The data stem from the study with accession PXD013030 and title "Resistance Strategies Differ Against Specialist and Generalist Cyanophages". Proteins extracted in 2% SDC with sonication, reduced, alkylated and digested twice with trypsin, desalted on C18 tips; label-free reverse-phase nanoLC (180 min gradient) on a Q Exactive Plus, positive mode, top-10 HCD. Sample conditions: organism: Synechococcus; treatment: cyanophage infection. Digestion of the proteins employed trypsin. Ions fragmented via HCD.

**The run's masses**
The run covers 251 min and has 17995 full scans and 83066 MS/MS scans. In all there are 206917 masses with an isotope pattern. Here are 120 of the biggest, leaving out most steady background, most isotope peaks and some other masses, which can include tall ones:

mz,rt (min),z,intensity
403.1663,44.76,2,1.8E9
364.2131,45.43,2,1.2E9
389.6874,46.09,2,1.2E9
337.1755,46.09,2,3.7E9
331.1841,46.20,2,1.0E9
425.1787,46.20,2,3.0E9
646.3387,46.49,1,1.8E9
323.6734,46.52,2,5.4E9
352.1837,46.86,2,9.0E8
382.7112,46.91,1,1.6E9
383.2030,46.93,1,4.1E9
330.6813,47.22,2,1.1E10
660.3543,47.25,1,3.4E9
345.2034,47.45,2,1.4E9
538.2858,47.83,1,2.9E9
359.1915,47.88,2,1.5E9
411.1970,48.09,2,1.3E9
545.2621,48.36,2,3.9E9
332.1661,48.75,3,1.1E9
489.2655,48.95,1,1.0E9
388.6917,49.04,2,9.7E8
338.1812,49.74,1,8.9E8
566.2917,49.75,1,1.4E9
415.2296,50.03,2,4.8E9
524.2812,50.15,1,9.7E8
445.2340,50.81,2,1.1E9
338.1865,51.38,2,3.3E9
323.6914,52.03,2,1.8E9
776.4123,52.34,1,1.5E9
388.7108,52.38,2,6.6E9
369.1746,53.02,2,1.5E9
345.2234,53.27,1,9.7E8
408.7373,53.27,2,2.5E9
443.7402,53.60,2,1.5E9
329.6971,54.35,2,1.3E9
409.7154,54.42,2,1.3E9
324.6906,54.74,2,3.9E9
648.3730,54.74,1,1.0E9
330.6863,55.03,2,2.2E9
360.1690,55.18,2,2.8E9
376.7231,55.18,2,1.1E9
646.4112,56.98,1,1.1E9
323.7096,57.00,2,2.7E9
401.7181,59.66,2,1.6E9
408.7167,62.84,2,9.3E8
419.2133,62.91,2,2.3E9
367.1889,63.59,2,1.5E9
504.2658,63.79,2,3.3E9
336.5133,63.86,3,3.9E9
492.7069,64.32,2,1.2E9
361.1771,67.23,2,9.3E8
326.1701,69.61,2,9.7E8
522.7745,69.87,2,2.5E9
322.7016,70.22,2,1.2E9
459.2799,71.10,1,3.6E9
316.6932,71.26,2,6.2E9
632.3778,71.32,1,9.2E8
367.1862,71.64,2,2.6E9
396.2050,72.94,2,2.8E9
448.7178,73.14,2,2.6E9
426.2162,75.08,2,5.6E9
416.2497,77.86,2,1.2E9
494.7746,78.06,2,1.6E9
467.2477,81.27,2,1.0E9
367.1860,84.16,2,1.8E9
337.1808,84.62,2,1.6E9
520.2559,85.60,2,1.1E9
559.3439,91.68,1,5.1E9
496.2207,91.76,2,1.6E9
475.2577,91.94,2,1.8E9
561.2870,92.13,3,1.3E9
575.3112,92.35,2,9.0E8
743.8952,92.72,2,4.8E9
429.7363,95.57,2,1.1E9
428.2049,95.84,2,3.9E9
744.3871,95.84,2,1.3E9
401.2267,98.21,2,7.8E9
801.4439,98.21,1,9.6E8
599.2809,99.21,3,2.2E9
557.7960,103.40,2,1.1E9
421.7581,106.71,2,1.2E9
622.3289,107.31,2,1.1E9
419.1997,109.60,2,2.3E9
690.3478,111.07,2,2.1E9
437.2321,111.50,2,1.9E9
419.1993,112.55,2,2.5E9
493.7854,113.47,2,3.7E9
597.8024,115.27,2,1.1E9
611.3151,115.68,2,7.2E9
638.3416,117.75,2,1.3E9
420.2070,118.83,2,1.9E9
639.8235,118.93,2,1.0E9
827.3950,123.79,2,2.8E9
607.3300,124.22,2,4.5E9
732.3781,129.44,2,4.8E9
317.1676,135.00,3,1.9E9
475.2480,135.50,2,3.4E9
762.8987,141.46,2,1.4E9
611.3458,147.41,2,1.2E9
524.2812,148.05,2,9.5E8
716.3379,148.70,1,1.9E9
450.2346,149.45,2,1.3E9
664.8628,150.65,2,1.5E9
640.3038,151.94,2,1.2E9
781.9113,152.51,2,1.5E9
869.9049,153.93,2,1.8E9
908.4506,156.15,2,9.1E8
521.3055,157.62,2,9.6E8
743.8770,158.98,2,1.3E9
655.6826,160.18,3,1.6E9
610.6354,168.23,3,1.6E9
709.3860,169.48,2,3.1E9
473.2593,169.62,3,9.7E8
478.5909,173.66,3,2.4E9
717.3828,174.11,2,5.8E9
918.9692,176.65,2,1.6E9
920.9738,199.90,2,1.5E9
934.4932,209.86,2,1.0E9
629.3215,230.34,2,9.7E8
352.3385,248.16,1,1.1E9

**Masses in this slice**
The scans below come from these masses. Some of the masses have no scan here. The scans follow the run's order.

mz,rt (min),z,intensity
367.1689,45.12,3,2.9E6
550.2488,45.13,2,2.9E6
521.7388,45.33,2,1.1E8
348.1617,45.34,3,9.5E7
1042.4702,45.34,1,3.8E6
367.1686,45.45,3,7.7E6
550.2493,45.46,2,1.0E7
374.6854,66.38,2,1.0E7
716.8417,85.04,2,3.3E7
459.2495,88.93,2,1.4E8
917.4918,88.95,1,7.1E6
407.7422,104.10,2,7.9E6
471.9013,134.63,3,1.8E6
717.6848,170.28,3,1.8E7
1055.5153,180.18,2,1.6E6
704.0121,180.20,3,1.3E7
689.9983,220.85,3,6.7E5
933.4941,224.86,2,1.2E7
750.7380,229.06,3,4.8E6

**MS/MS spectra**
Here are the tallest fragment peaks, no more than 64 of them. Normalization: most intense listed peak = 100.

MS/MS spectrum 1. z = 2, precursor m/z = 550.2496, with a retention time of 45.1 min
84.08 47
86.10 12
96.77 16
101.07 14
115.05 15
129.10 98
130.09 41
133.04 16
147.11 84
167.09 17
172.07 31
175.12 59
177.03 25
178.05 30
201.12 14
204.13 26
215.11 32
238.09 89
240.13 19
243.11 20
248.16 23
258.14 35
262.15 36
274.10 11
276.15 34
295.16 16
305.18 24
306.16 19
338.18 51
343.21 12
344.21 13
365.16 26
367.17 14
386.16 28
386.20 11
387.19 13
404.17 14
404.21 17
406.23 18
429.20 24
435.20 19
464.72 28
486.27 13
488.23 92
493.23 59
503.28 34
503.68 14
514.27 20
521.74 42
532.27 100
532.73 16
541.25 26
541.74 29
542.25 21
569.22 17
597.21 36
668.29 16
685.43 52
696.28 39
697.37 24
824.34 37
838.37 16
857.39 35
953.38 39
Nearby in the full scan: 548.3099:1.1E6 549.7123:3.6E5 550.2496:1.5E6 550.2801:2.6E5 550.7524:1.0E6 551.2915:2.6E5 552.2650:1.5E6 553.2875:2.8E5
Fragment matches: 147.11 y1 +K, 276.15 y2 +E, 404.21 y3 +Q, 503.28 y4 +V, 857.39 y6 +C[Carbamidomethyl]H[Carbamidomethyl], 429.20 y6++, 464.72 y7++ +A, 493.23 y8++ +G, 521.74 y9++ +G, 115.05 b2 +GG, 172.07 b3 +G, 243.11 b4 +A, 597.21 b6 +C[Carbamidomethyl]H[Carbamidomethyl], 696.28 b7 +V, 824.34 b8 +Q, 953.38 b9 +E, 129.10 y1-H2O, 130.09 y1-NH3, 258.14 y2-H2O, 386.20 y3-H2O, 387.19 y3-NH3, 215.11 a4, 569.22 a6, 668.29 a7, 541.74 p-NH3++, 84.08 imm. K-NH3, 101.07 imm. Q, 133.04 imm. C(cam)
Proposed sequence: GGGAC[Carbamidomethyl]H[Carbamidomethyl]VQEK
Posterior probability: 90%

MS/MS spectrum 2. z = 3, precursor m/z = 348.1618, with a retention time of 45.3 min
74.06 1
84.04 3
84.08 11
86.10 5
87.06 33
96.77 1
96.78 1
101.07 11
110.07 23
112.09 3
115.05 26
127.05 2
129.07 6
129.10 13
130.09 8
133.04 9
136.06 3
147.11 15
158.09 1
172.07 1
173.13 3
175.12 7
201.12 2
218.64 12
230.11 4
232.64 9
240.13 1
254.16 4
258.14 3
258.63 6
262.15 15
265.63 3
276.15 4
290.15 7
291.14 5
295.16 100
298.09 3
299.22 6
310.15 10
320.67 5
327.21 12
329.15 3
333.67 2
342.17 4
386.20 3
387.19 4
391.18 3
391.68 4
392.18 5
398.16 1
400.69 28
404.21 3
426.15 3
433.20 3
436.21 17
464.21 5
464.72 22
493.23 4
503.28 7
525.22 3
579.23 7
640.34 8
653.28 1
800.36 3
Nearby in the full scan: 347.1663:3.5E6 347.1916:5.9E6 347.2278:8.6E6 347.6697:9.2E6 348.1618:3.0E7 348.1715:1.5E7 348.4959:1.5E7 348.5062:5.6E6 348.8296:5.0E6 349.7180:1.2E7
Relative to scan 1, the neutral mass is about 57.02 Da lighter. Recurring here: that scan's b2, b3, y1, y2, y3 and y4. Moved by the same mass, divided by the ion's charge: that scan's y6 to 800.36, y6++ to 400.69, y7++ to 436.21, y8++ to 464.72, y9++ to 493.23.
Fragment matches: 147.11 y1 +K, 74.06 y1++, 276.15 y2 +E, 404.21 y3 +Q, 503.28 y4 +V, 640.34 y5 +H, 320.67 y5++, 800.36 y6 +C[Carbamidomethyl], 400.69 y6++, 436.21 y7++ +A, 291.14 y7+++, 464.72 y8++ +G, 310.15 y8+++, 493.23 y9++ +G, 329.15 y9+++, 115.05 b2 +GG, 172.07 b3 +G, 129.10 y1-H2O, 130.09 y1-NH3, 258.14 y2-H2O, 386.20 y3-H2O, 387.19 y3-NH3, 391.68 y6-H2O++, 392.18 y6-NH3++, 87.06 a2, 129.07 int GA, 298.09 int C[Carbamidomethyl]H, 426.15 int GAC[Carbamidomethyl]H, 525.22 int C[Carbamidomethyl]HVQ, 84.04 imm. E-H2O, 84.08 imm. K-NH3, 101.07 imm. Q, 110.07 imm. H, 133.04 imm. C(cam)
Proposed sequence: GGGAC[Carbamidomethyl]HVQEK
Posterior probability: 99%

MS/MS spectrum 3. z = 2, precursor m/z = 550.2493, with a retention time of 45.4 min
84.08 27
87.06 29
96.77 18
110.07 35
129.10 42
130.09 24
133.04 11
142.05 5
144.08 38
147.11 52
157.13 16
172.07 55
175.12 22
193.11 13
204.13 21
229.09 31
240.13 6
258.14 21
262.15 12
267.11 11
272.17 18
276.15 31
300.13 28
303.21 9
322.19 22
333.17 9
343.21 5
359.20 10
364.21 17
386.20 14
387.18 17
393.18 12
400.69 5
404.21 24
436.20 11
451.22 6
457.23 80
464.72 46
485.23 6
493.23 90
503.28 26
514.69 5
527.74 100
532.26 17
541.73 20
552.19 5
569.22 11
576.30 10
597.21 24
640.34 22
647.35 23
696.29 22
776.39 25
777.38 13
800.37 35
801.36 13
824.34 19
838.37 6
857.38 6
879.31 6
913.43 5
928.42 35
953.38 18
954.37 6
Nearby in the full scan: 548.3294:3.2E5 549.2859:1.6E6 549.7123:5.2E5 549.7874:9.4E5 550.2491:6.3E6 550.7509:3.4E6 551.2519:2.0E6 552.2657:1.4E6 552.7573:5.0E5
Same precursor as scan 1 and at about the same time. A modification may sit on another residue here, which would move the fragments between the two sites. Shared peaks include that scan's b6, b7, b8, b9, y1, y2, y3 and y4.
Fragment matches: 147.11 y1 +K, 276.15 y2 +E, 404.21 y3 +Q, 503.28 y4 +V, 640.34 y5 +H, 800.37 y6 +C[Carbamidomethyl], 400.69 y6++, 436.20 y7++ +A, 928.42 y8 +G, 464.72 y8++, 493.23 y9++ +G, 172.07 b2 +[Carbamidomethyl]-GG, 229.09 b3 +G, 300.13 b4 +A, 597.21 b6 +C[Carbamidomethyl]H, 696.29 b7 +V, 824.34 b8 +Q, 953.38 b9 +E, 129.10 y1-H2O, 130.09 y1-NH3, 258.14 y2-H2O, 386.20 y3-H2O, 387.18 y3-NH3, 87.06 a1, 144.08 a2, 541.73 p-NH3++, 84.08 imm. K-NH3, 110.07 imm. H, 133.04 imm. C(cam)
Proposed sequence: [Carbamidomethyl]-GGGAC[Carbamidomethyl]HVQEK
Posterior probability: 85%

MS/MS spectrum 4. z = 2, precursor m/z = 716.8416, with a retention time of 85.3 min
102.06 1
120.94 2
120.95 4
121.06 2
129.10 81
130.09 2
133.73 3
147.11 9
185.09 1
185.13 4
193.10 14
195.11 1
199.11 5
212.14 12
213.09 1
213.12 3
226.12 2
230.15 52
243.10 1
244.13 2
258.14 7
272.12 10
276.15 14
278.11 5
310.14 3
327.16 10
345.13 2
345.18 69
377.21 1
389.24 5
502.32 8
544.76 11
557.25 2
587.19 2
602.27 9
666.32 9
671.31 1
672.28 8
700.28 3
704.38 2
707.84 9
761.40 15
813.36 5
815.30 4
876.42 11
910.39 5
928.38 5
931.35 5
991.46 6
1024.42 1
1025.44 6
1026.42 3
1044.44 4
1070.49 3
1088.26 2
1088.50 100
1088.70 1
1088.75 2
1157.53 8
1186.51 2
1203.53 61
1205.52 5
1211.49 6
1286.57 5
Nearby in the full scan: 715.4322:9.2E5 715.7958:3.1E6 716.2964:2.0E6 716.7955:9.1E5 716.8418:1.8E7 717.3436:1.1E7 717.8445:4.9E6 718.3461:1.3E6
Fragment matches: no ion series assigned
Proposed sequence: none found

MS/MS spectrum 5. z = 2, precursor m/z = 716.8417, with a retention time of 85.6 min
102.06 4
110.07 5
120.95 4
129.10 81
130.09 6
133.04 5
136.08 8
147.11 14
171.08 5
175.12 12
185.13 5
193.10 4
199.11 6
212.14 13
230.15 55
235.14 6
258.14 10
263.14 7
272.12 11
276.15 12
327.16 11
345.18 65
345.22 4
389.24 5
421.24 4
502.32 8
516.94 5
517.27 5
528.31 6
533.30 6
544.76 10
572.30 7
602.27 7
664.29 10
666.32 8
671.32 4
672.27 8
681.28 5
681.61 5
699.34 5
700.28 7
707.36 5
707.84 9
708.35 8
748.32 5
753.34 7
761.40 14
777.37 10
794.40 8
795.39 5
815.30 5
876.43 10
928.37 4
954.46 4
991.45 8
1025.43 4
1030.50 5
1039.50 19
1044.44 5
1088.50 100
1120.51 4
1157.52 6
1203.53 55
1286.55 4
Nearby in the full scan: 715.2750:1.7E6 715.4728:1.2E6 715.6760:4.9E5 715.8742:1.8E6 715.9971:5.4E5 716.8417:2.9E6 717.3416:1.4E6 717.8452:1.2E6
Fragment matches: no ion series assigned
Proposed sequence: unassigned

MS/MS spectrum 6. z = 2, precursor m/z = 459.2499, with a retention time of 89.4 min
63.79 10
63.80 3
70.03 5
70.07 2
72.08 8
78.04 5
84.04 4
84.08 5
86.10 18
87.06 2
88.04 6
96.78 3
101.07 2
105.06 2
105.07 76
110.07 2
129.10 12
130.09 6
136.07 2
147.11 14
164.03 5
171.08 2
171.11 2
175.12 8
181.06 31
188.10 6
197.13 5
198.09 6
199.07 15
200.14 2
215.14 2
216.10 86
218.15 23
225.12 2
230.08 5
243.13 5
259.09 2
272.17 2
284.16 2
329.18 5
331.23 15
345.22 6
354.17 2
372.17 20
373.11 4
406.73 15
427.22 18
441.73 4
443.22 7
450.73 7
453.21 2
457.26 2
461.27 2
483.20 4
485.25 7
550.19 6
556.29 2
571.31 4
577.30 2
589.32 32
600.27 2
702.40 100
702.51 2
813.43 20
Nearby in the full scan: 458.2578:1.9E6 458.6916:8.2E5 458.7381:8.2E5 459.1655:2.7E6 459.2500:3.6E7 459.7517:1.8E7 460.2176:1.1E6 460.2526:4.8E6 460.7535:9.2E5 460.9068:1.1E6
Fragment matches: 147.11 y1 +K, 218.15 y2 +A, 331.23 y3 +I, 589.32 y5 +EE, 702.40 y6 +L, 216.10 b2 +SQ, 329.18 b3 +L, 129.10 y1-H2O, 130.09 y1-NH3, 200.14 y2-H2O, 571.31 y5-H2O, 813.43 y7-NH3, 406.73 y7-H2O++, 198.09 b2-H2O, 199.07 b2-NH3, 188.10 a2, 450.73 p-NH3++, 215.14 int LE-CO, 225.12 int LE-H2O, 243.13 int LE, 259.09 int EE, 354.17 int LEE-H2O, 372.17 int LEE, 84.04 imm. E-H2O, 84.08 imm. K-NH3, 86.10 imm. L/I, 101.07 imm. Q
Proposed sequence: SQLEEIAK
Posterior probability: 85%

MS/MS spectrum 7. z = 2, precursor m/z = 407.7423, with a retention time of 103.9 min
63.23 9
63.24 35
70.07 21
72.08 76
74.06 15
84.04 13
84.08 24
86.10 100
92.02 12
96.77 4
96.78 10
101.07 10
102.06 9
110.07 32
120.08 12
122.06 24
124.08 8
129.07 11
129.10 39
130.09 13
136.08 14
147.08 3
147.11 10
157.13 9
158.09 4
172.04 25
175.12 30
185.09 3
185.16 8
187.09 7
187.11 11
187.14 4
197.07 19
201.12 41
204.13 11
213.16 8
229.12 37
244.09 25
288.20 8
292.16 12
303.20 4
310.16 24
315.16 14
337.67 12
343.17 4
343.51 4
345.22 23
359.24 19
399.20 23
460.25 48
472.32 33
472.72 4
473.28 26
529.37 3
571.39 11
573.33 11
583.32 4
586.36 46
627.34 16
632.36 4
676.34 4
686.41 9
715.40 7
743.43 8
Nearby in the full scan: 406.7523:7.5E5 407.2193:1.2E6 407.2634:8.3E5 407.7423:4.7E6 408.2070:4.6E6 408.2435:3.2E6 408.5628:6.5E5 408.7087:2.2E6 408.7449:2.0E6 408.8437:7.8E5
Fragment matches: 175.12 y1 +R, 288.20 y2 +I, 359.24 y3 +A, 472.32 y4 +I, 571.39 y5 +V, 686.41 y6 +D, 743.43 y7 +G, 129.07 b2 +AG, 244.09 b3 +D, 158.09 y1-NH3, 101.07 a2, 72.08 imm. V, 86.10 imm. L/I
Proposed sequence: AGDVIAIR
Posterior probability: 99%

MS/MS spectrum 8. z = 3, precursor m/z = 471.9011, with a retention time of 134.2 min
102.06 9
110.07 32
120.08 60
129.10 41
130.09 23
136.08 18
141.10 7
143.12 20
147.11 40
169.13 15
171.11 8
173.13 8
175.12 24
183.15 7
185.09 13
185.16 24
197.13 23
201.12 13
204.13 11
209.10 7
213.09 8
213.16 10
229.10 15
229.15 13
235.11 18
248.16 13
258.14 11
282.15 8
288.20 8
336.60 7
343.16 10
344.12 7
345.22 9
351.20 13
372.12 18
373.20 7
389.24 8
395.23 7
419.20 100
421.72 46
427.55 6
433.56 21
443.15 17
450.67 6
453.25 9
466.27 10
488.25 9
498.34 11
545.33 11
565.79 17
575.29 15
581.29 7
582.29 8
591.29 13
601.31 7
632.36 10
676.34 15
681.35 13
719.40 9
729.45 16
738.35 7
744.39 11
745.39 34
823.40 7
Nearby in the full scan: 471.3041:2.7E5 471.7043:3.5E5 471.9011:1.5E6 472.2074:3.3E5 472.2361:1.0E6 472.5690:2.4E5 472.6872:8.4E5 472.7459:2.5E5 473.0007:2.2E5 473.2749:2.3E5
Fragment matches: 147.11 y1 +K, 204.13 y2 +G, 351.20 y3 +F, 488.25 y4 +H, 575.29 y5 +S, 676.34 y6 +T, 823.40 y7 +F, 565.79 y10++ +HGL, 601.31 y11++ +A, 433.56 y12+++ +P, 213.09 b2 +DP, 591.29 b6, 738.35 b7 +F, 129.10 y1-H2O, 130.09 y1-NH3, 185.09 a2, 110.07 imm. H, 120.08 imm. F
Proposed sequence: DPAHGLFTSHFGK
Posterior probability: 99%

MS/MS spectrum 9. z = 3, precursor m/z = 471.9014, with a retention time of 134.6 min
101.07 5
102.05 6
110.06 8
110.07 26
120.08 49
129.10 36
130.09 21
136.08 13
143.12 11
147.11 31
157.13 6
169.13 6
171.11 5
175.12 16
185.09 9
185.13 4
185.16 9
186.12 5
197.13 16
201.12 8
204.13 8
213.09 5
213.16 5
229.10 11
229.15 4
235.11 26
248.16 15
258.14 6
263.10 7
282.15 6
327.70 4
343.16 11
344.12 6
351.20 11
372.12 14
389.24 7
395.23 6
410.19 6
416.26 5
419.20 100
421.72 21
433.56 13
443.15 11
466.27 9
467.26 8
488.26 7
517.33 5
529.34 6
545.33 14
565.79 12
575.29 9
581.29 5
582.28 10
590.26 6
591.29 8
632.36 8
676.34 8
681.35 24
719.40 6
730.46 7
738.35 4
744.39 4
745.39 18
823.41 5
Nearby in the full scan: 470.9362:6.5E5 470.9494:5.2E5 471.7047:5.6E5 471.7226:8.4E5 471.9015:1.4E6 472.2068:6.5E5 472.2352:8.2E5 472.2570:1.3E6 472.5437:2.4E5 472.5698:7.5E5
The same precursor as scan 8 and at about the same time. Shared peaks include that scan's y2, y3, y4, y5, y6, y7, y10++ and y12+++.
Fragment matches: 147.11 y1 +K, 204.13 y2 +G, 351.20 y3 +F, 488.26 y4 +H, 575.29 y5 +S, 676.34 y6 +T, 823.41 y7 +F, 565.79 y10++ +HGL, 433.56 y12+++ +PA, 213.09 b2 +DP, 591.29 b6, 738.35 b7 +F, 129.10 y1-H2O, 130.09 y1-NH3, 186.12 y2-H2O, 185.09 a2, 110.07 imm. H, 120.08 imm. F
Proposed sequence: DPAHGLFTSHFGK
Posterior probability: 99%

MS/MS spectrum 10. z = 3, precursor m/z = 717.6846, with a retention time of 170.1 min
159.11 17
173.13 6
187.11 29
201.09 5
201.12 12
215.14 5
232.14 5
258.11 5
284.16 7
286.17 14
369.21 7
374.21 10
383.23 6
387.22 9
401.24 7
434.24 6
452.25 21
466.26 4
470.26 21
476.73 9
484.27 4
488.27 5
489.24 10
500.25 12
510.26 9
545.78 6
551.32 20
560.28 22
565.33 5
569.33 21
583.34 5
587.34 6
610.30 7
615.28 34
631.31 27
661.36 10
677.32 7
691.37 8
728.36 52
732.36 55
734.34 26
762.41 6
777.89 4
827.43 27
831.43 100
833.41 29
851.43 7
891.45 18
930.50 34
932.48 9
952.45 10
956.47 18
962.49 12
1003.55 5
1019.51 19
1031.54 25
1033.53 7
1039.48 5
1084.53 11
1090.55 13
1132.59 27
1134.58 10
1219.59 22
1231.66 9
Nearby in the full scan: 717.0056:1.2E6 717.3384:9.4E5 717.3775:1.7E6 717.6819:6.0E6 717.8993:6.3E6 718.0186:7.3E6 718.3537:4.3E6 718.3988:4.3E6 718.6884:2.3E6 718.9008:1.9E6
Fragment matches: 661.36 b5, 762.41 b6 +T, 891.45 b7 +E, 962.49 b8 +A, 1019.51 b9 +G, 510.26 b9++, 1090.55 b10 +A, 545.78 b10++, 1219.59 b11 +E, 610.30 b11++
Proposed sequence: YRDILTEAGAEVLDNQM[Carbamidomethyl]R
Posterior probability: 15%
Could also be: YRDILTEAGAEVLD[Carbamidomethyl]NQMR, probability 15%

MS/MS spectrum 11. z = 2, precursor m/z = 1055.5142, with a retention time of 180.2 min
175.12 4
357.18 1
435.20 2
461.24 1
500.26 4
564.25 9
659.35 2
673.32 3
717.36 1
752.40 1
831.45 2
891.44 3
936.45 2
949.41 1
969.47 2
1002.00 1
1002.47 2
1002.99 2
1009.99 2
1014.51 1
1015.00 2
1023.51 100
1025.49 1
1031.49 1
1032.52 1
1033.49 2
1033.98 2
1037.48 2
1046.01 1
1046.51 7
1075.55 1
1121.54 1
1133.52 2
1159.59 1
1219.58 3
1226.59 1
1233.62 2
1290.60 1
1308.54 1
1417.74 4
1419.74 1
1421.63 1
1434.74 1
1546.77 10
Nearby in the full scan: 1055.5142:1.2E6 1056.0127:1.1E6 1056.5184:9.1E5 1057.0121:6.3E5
Fragment matches: 175.12 y1 +R, 564.25 y4 +NQM[Oxidation], 435.20 b3 +YRD, 891.44 b7, 1219.58 b11, 1546.77 b14 +VLD, 500.26 y4-CH4SO, 1002.47 b9-NH3, 1023.51 p-CH4SO++, 1046.51 p-H2O++, 357.18 int GAEV
Proposed sequence: YRDILTEAGAEVLDNQM[Oxidation]R
Posterior probability: 90%

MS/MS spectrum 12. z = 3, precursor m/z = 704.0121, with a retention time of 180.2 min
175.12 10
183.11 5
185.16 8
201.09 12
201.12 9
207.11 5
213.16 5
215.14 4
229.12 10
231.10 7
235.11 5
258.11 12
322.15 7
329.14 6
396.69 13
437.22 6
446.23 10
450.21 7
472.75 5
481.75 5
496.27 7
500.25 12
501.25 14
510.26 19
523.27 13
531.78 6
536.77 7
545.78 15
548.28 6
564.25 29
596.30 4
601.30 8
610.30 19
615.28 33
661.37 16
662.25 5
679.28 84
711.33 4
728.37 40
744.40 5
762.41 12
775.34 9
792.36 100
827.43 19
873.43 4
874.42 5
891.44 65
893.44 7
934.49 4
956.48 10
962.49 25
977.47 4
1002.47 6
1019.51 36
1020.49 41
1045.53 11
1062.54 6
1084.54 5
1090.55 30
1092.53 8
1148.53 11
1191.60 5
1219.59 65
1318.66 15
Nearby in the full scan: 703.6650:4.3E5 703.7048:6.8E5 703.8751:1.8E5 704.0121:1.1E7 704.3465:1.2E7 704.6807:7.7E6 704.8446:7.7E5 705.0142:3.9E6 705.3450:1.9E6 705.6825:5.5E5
Same neutral mass as scan 11, in a different charge state and at about the same time. Recurring here: that scan's b11, y1 and y4.
Fragment matches: 175.12 y1 +R, 322.15 y2 +M[Oxidation], 450.21 y3 +Q, 564.25 y4 +N, 679.28 y5 +D, 792.36 y6 +L, 396.69 y6++, 1148.53 y10, 548.28 b4, 661.37 b5 +L, 762.41 b6 +T, 446.23 b7++ +E, 962.49 b8 +A, 481.75 b8++, 1019.51 b9 +G, 510.26 b9++, 1090.55 b10 +A, 545.78 b10++, 1219.59 b11 +E, 610.30 b11++, 1318.66 b12 +V, 500.25 y4-CH4SO, 615.28 y5-CH4SO, 662.25 y5-NH3, 728.37 y6-CH4SO, 775.34 y6-NH3, 827.43 y7-CH4SO, 956.48 y8-CH4SO, 1084.54 y10-CH4SO, 744.40 b6-H2O, 437.22 b7-H2O++, 472.75 b8-H2O++, 501.25 b9-H2O++, 536.77 b10-H2O++, 601.30 b11-H2O++, 1191.60 a11, 185.16 int VL-CO, 201.09 int EA, 201.12 int DI-CO, 213.16 int VL, 215.14 int LT, 229.12 int DI, 231.10 int TE, 258.11 int EAG, 329.14 int EAGA
Proposed sequence: YRDILTEAGAEVLDNQM[Oxidation]R
Posterior probability: 99%

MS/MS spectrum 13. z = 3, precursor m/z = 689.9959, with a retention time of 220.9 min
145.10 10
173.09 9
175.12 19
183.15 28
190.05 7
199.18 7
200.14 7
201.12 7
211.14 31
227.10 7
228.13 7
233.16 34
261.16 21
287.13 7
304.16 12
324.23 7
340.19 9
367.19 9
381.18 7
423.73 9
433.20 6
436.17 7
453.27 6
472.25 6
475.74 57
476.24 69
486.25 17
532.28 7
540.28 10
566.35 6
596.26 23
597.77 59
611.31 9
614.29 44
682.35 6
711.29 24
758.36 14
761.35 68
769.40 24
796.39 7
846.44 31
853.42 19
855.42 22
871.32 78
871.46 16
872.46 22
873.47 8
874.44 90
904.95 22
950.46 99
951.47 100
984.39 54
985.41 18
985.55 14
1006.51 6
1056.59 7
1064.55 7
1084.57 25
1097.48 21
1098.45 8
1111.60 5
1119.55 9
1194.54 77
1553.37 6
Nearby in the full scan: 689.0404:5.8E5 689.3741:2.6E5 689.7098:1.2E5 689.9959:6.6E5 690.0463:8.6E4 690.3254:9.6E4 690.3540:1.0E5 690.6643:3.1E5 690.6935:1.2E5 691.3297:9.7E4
Fragment matches: 175.12 y1 +R, 304.16 y2 +E, 433.20 y3 +E, 596.26 y4 +Y, 711.29 y5 +D, 871.32 y6 +C[Carbamidomethyl], 436.17 y6++, 1097.48 y8 +LI, 1194.54 y9 +P, 597.77 y9++, 614.29 b6, 761.35 b7 +F, 381.18 b7++, 874.44 b8 +L, 486.25 b9++ +P, 1084.57 b10 +L, 287.13 y2-NH3, 846.44 a8, 324.23 int LPL
Proposed sequence: GRDGIDFLPLIC[Carbamidomethyl]DYEER
Posterior probability: 99%

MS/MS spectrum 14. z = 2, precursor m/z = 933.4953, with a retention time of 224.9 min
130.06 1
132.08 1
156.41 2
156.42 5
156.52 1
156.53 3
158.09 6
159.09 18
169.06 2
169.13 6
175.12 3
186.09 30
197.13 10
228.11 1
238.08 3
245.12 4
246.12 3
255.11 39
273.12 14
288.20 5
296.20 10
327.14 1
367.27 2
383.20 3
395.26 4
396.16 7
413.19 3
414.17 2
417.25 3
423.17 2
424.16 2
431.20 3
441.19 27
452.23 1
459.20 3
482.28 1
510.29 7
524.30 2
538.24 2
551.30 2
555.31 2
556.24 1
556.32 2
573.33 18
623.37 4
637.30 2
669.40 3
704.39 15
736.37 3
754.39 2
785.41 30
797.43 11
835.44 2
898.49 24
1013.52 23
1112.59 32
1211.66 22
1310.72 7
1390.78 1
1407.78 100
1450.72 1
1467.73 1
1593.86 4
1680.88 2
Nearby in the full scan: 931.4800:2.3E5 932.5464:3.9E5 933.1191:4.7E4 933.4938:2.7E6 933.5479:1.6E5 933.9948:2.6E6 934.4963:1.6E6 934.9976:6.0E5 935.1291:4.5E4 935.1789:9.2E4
Fragment matches: 175.12 y1 +R, 288.20 y2 +L, 417.25 y3 +E, 573.33 y5 +GV, 785.41 y7 +PD, 898.49 y8 +L, 1013.52 y9 +D, 1112.59 y10 +V, 1211.66 y11 +V, 1310.72 y12 +V, 1407.78 y13 +P, 704.39 y13++, 1593.86 y14 +W, 797.43 y14++, 1680.88 y15 +S, 186.09 b2 +NA, 273.12 b3 +S, 459.20 b4 +W, 754.39 b7 +PVV, 169.06 b2-NH3, 255.11 b3-H2O, 441.19 b4-H2O, 538.24 b5-H2O, 637.30 b6-H2O, 736.37 b7-H2O, 835.44 b8-H2O, 158.09 a2, 245.12 a3, 431.20 a4, 169.13 int PV-CO, 197.13 int PV, 296.20 int PVV, 383.20 int WPV, 395.26 int PVVV, 482.28 int WPVV, 510.29 int PVVVD, 623.37 int PVVVDL, 159.09 imm. W
Proposed sequence: NASWPVVVDLPDGVELR
Posterior probability: 99%

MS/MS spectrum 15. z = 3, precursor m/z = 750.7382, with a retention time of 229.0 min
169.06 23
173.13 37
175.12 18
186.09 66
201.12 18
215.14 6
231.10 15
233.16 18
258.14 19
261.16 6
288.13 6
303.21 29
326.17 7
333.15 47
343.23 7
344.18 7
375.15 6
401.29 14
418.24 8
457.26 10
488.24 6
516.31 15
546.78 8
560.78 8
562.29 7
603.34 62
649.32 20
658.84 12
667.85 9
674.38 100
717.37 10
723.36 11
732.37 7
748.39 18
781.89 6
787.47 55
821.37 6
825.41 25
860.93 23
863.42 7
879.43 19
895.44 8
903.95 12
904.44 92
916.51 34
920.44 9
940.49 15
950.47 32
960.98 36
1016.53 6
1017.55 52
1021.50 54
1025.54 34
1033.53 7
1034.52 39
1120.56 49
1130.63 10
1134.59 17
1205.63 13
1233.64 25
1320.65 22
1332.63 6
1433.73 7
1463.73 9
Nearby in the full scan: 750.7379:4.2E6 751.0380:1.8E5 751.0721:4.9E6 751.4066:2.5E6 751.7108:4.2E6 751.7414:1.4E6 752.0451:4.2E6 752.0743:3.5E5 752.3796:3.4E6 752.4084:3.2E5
Fragment matches: 175.12 y1 +R, 401.29 y3 +LL, 516.31 y4 +D, 603.34 y5 +S, 674.38 y6 +A, 787.47 y7 +L, 916.51 y8 +E, 1017.55 y9 +T, 1130.63 y10 +I, 940.49 y17++, 1025.54 y19++ +GL, 201.12 b2 +SL, 258.14 b3 +G, 1120.56 b11, 560.78 b11++, 1233.64 b12 +I, 667.85 b13++ +T, 1463.73 b14 +E, 732.37 b14++, 1016.53 y19-H2O++, 658.84 b13-H2O++, 723.36 b14-H2O++, 173.13 a2, 215.14 int IT, 231.10 int TE, 326.17 int ITE-H2O, 344.18 int ITE, 457.26 int ITEL
Proposed sequence: SLGLGPTHEEVITELASDLLR
Posterior probability: 99%

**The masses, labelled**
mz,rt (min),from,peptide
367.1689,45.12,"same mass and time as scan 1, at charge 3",GGGAC[Carbamidomethyl]H[Carbamidomethyl]VQEK
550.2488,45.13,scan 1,GGGAC[Carbamidomethyl]H[Carbamidomethyl]VQEK
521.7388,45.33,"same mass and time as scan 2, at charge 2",GGGAC[Carbamidomethyl]HVQEK
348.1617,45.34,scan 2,GGGAC[Carbamidomethyl]HVQEK
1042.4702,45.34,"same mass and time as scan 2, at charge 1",GGGAC[Carbamidomethyl]HVQEK
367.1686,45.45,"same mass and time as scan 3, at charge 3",[Carbamidomethyl]-GGGAC[Carbamidomethyl]HVQEK
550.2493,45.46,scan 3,[Carbamidomethyl]-GGGAC[Carbamidomethyl]HVQEK
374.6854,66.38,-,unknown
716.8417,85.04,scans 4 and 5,unknown
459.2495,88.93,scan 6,SQLEEIAK
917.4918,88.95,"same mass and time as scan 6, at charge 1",SQLEEIAK
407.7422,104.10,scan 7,AGDVIAIR
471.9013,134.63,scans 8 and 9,DPAHGLFTSHFGK
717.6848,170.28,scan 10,YRDILTEAGAEVLDNQM[Carbamidomethyl]R (only a guess)
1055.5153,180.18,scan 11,YRDILTEAGAEVLDNQM[Oxidation]R
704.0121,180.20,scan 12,YRDILTEAGAEVLDNQM[Oxidation]R
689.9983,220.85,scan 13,GRDGIDFLPLIC[Carbamidomethyl]DYEER
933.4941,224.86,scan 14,NASWPVVVDLPDGVELR
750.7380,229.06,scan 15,SLGLGPTHEEVITELASDLLR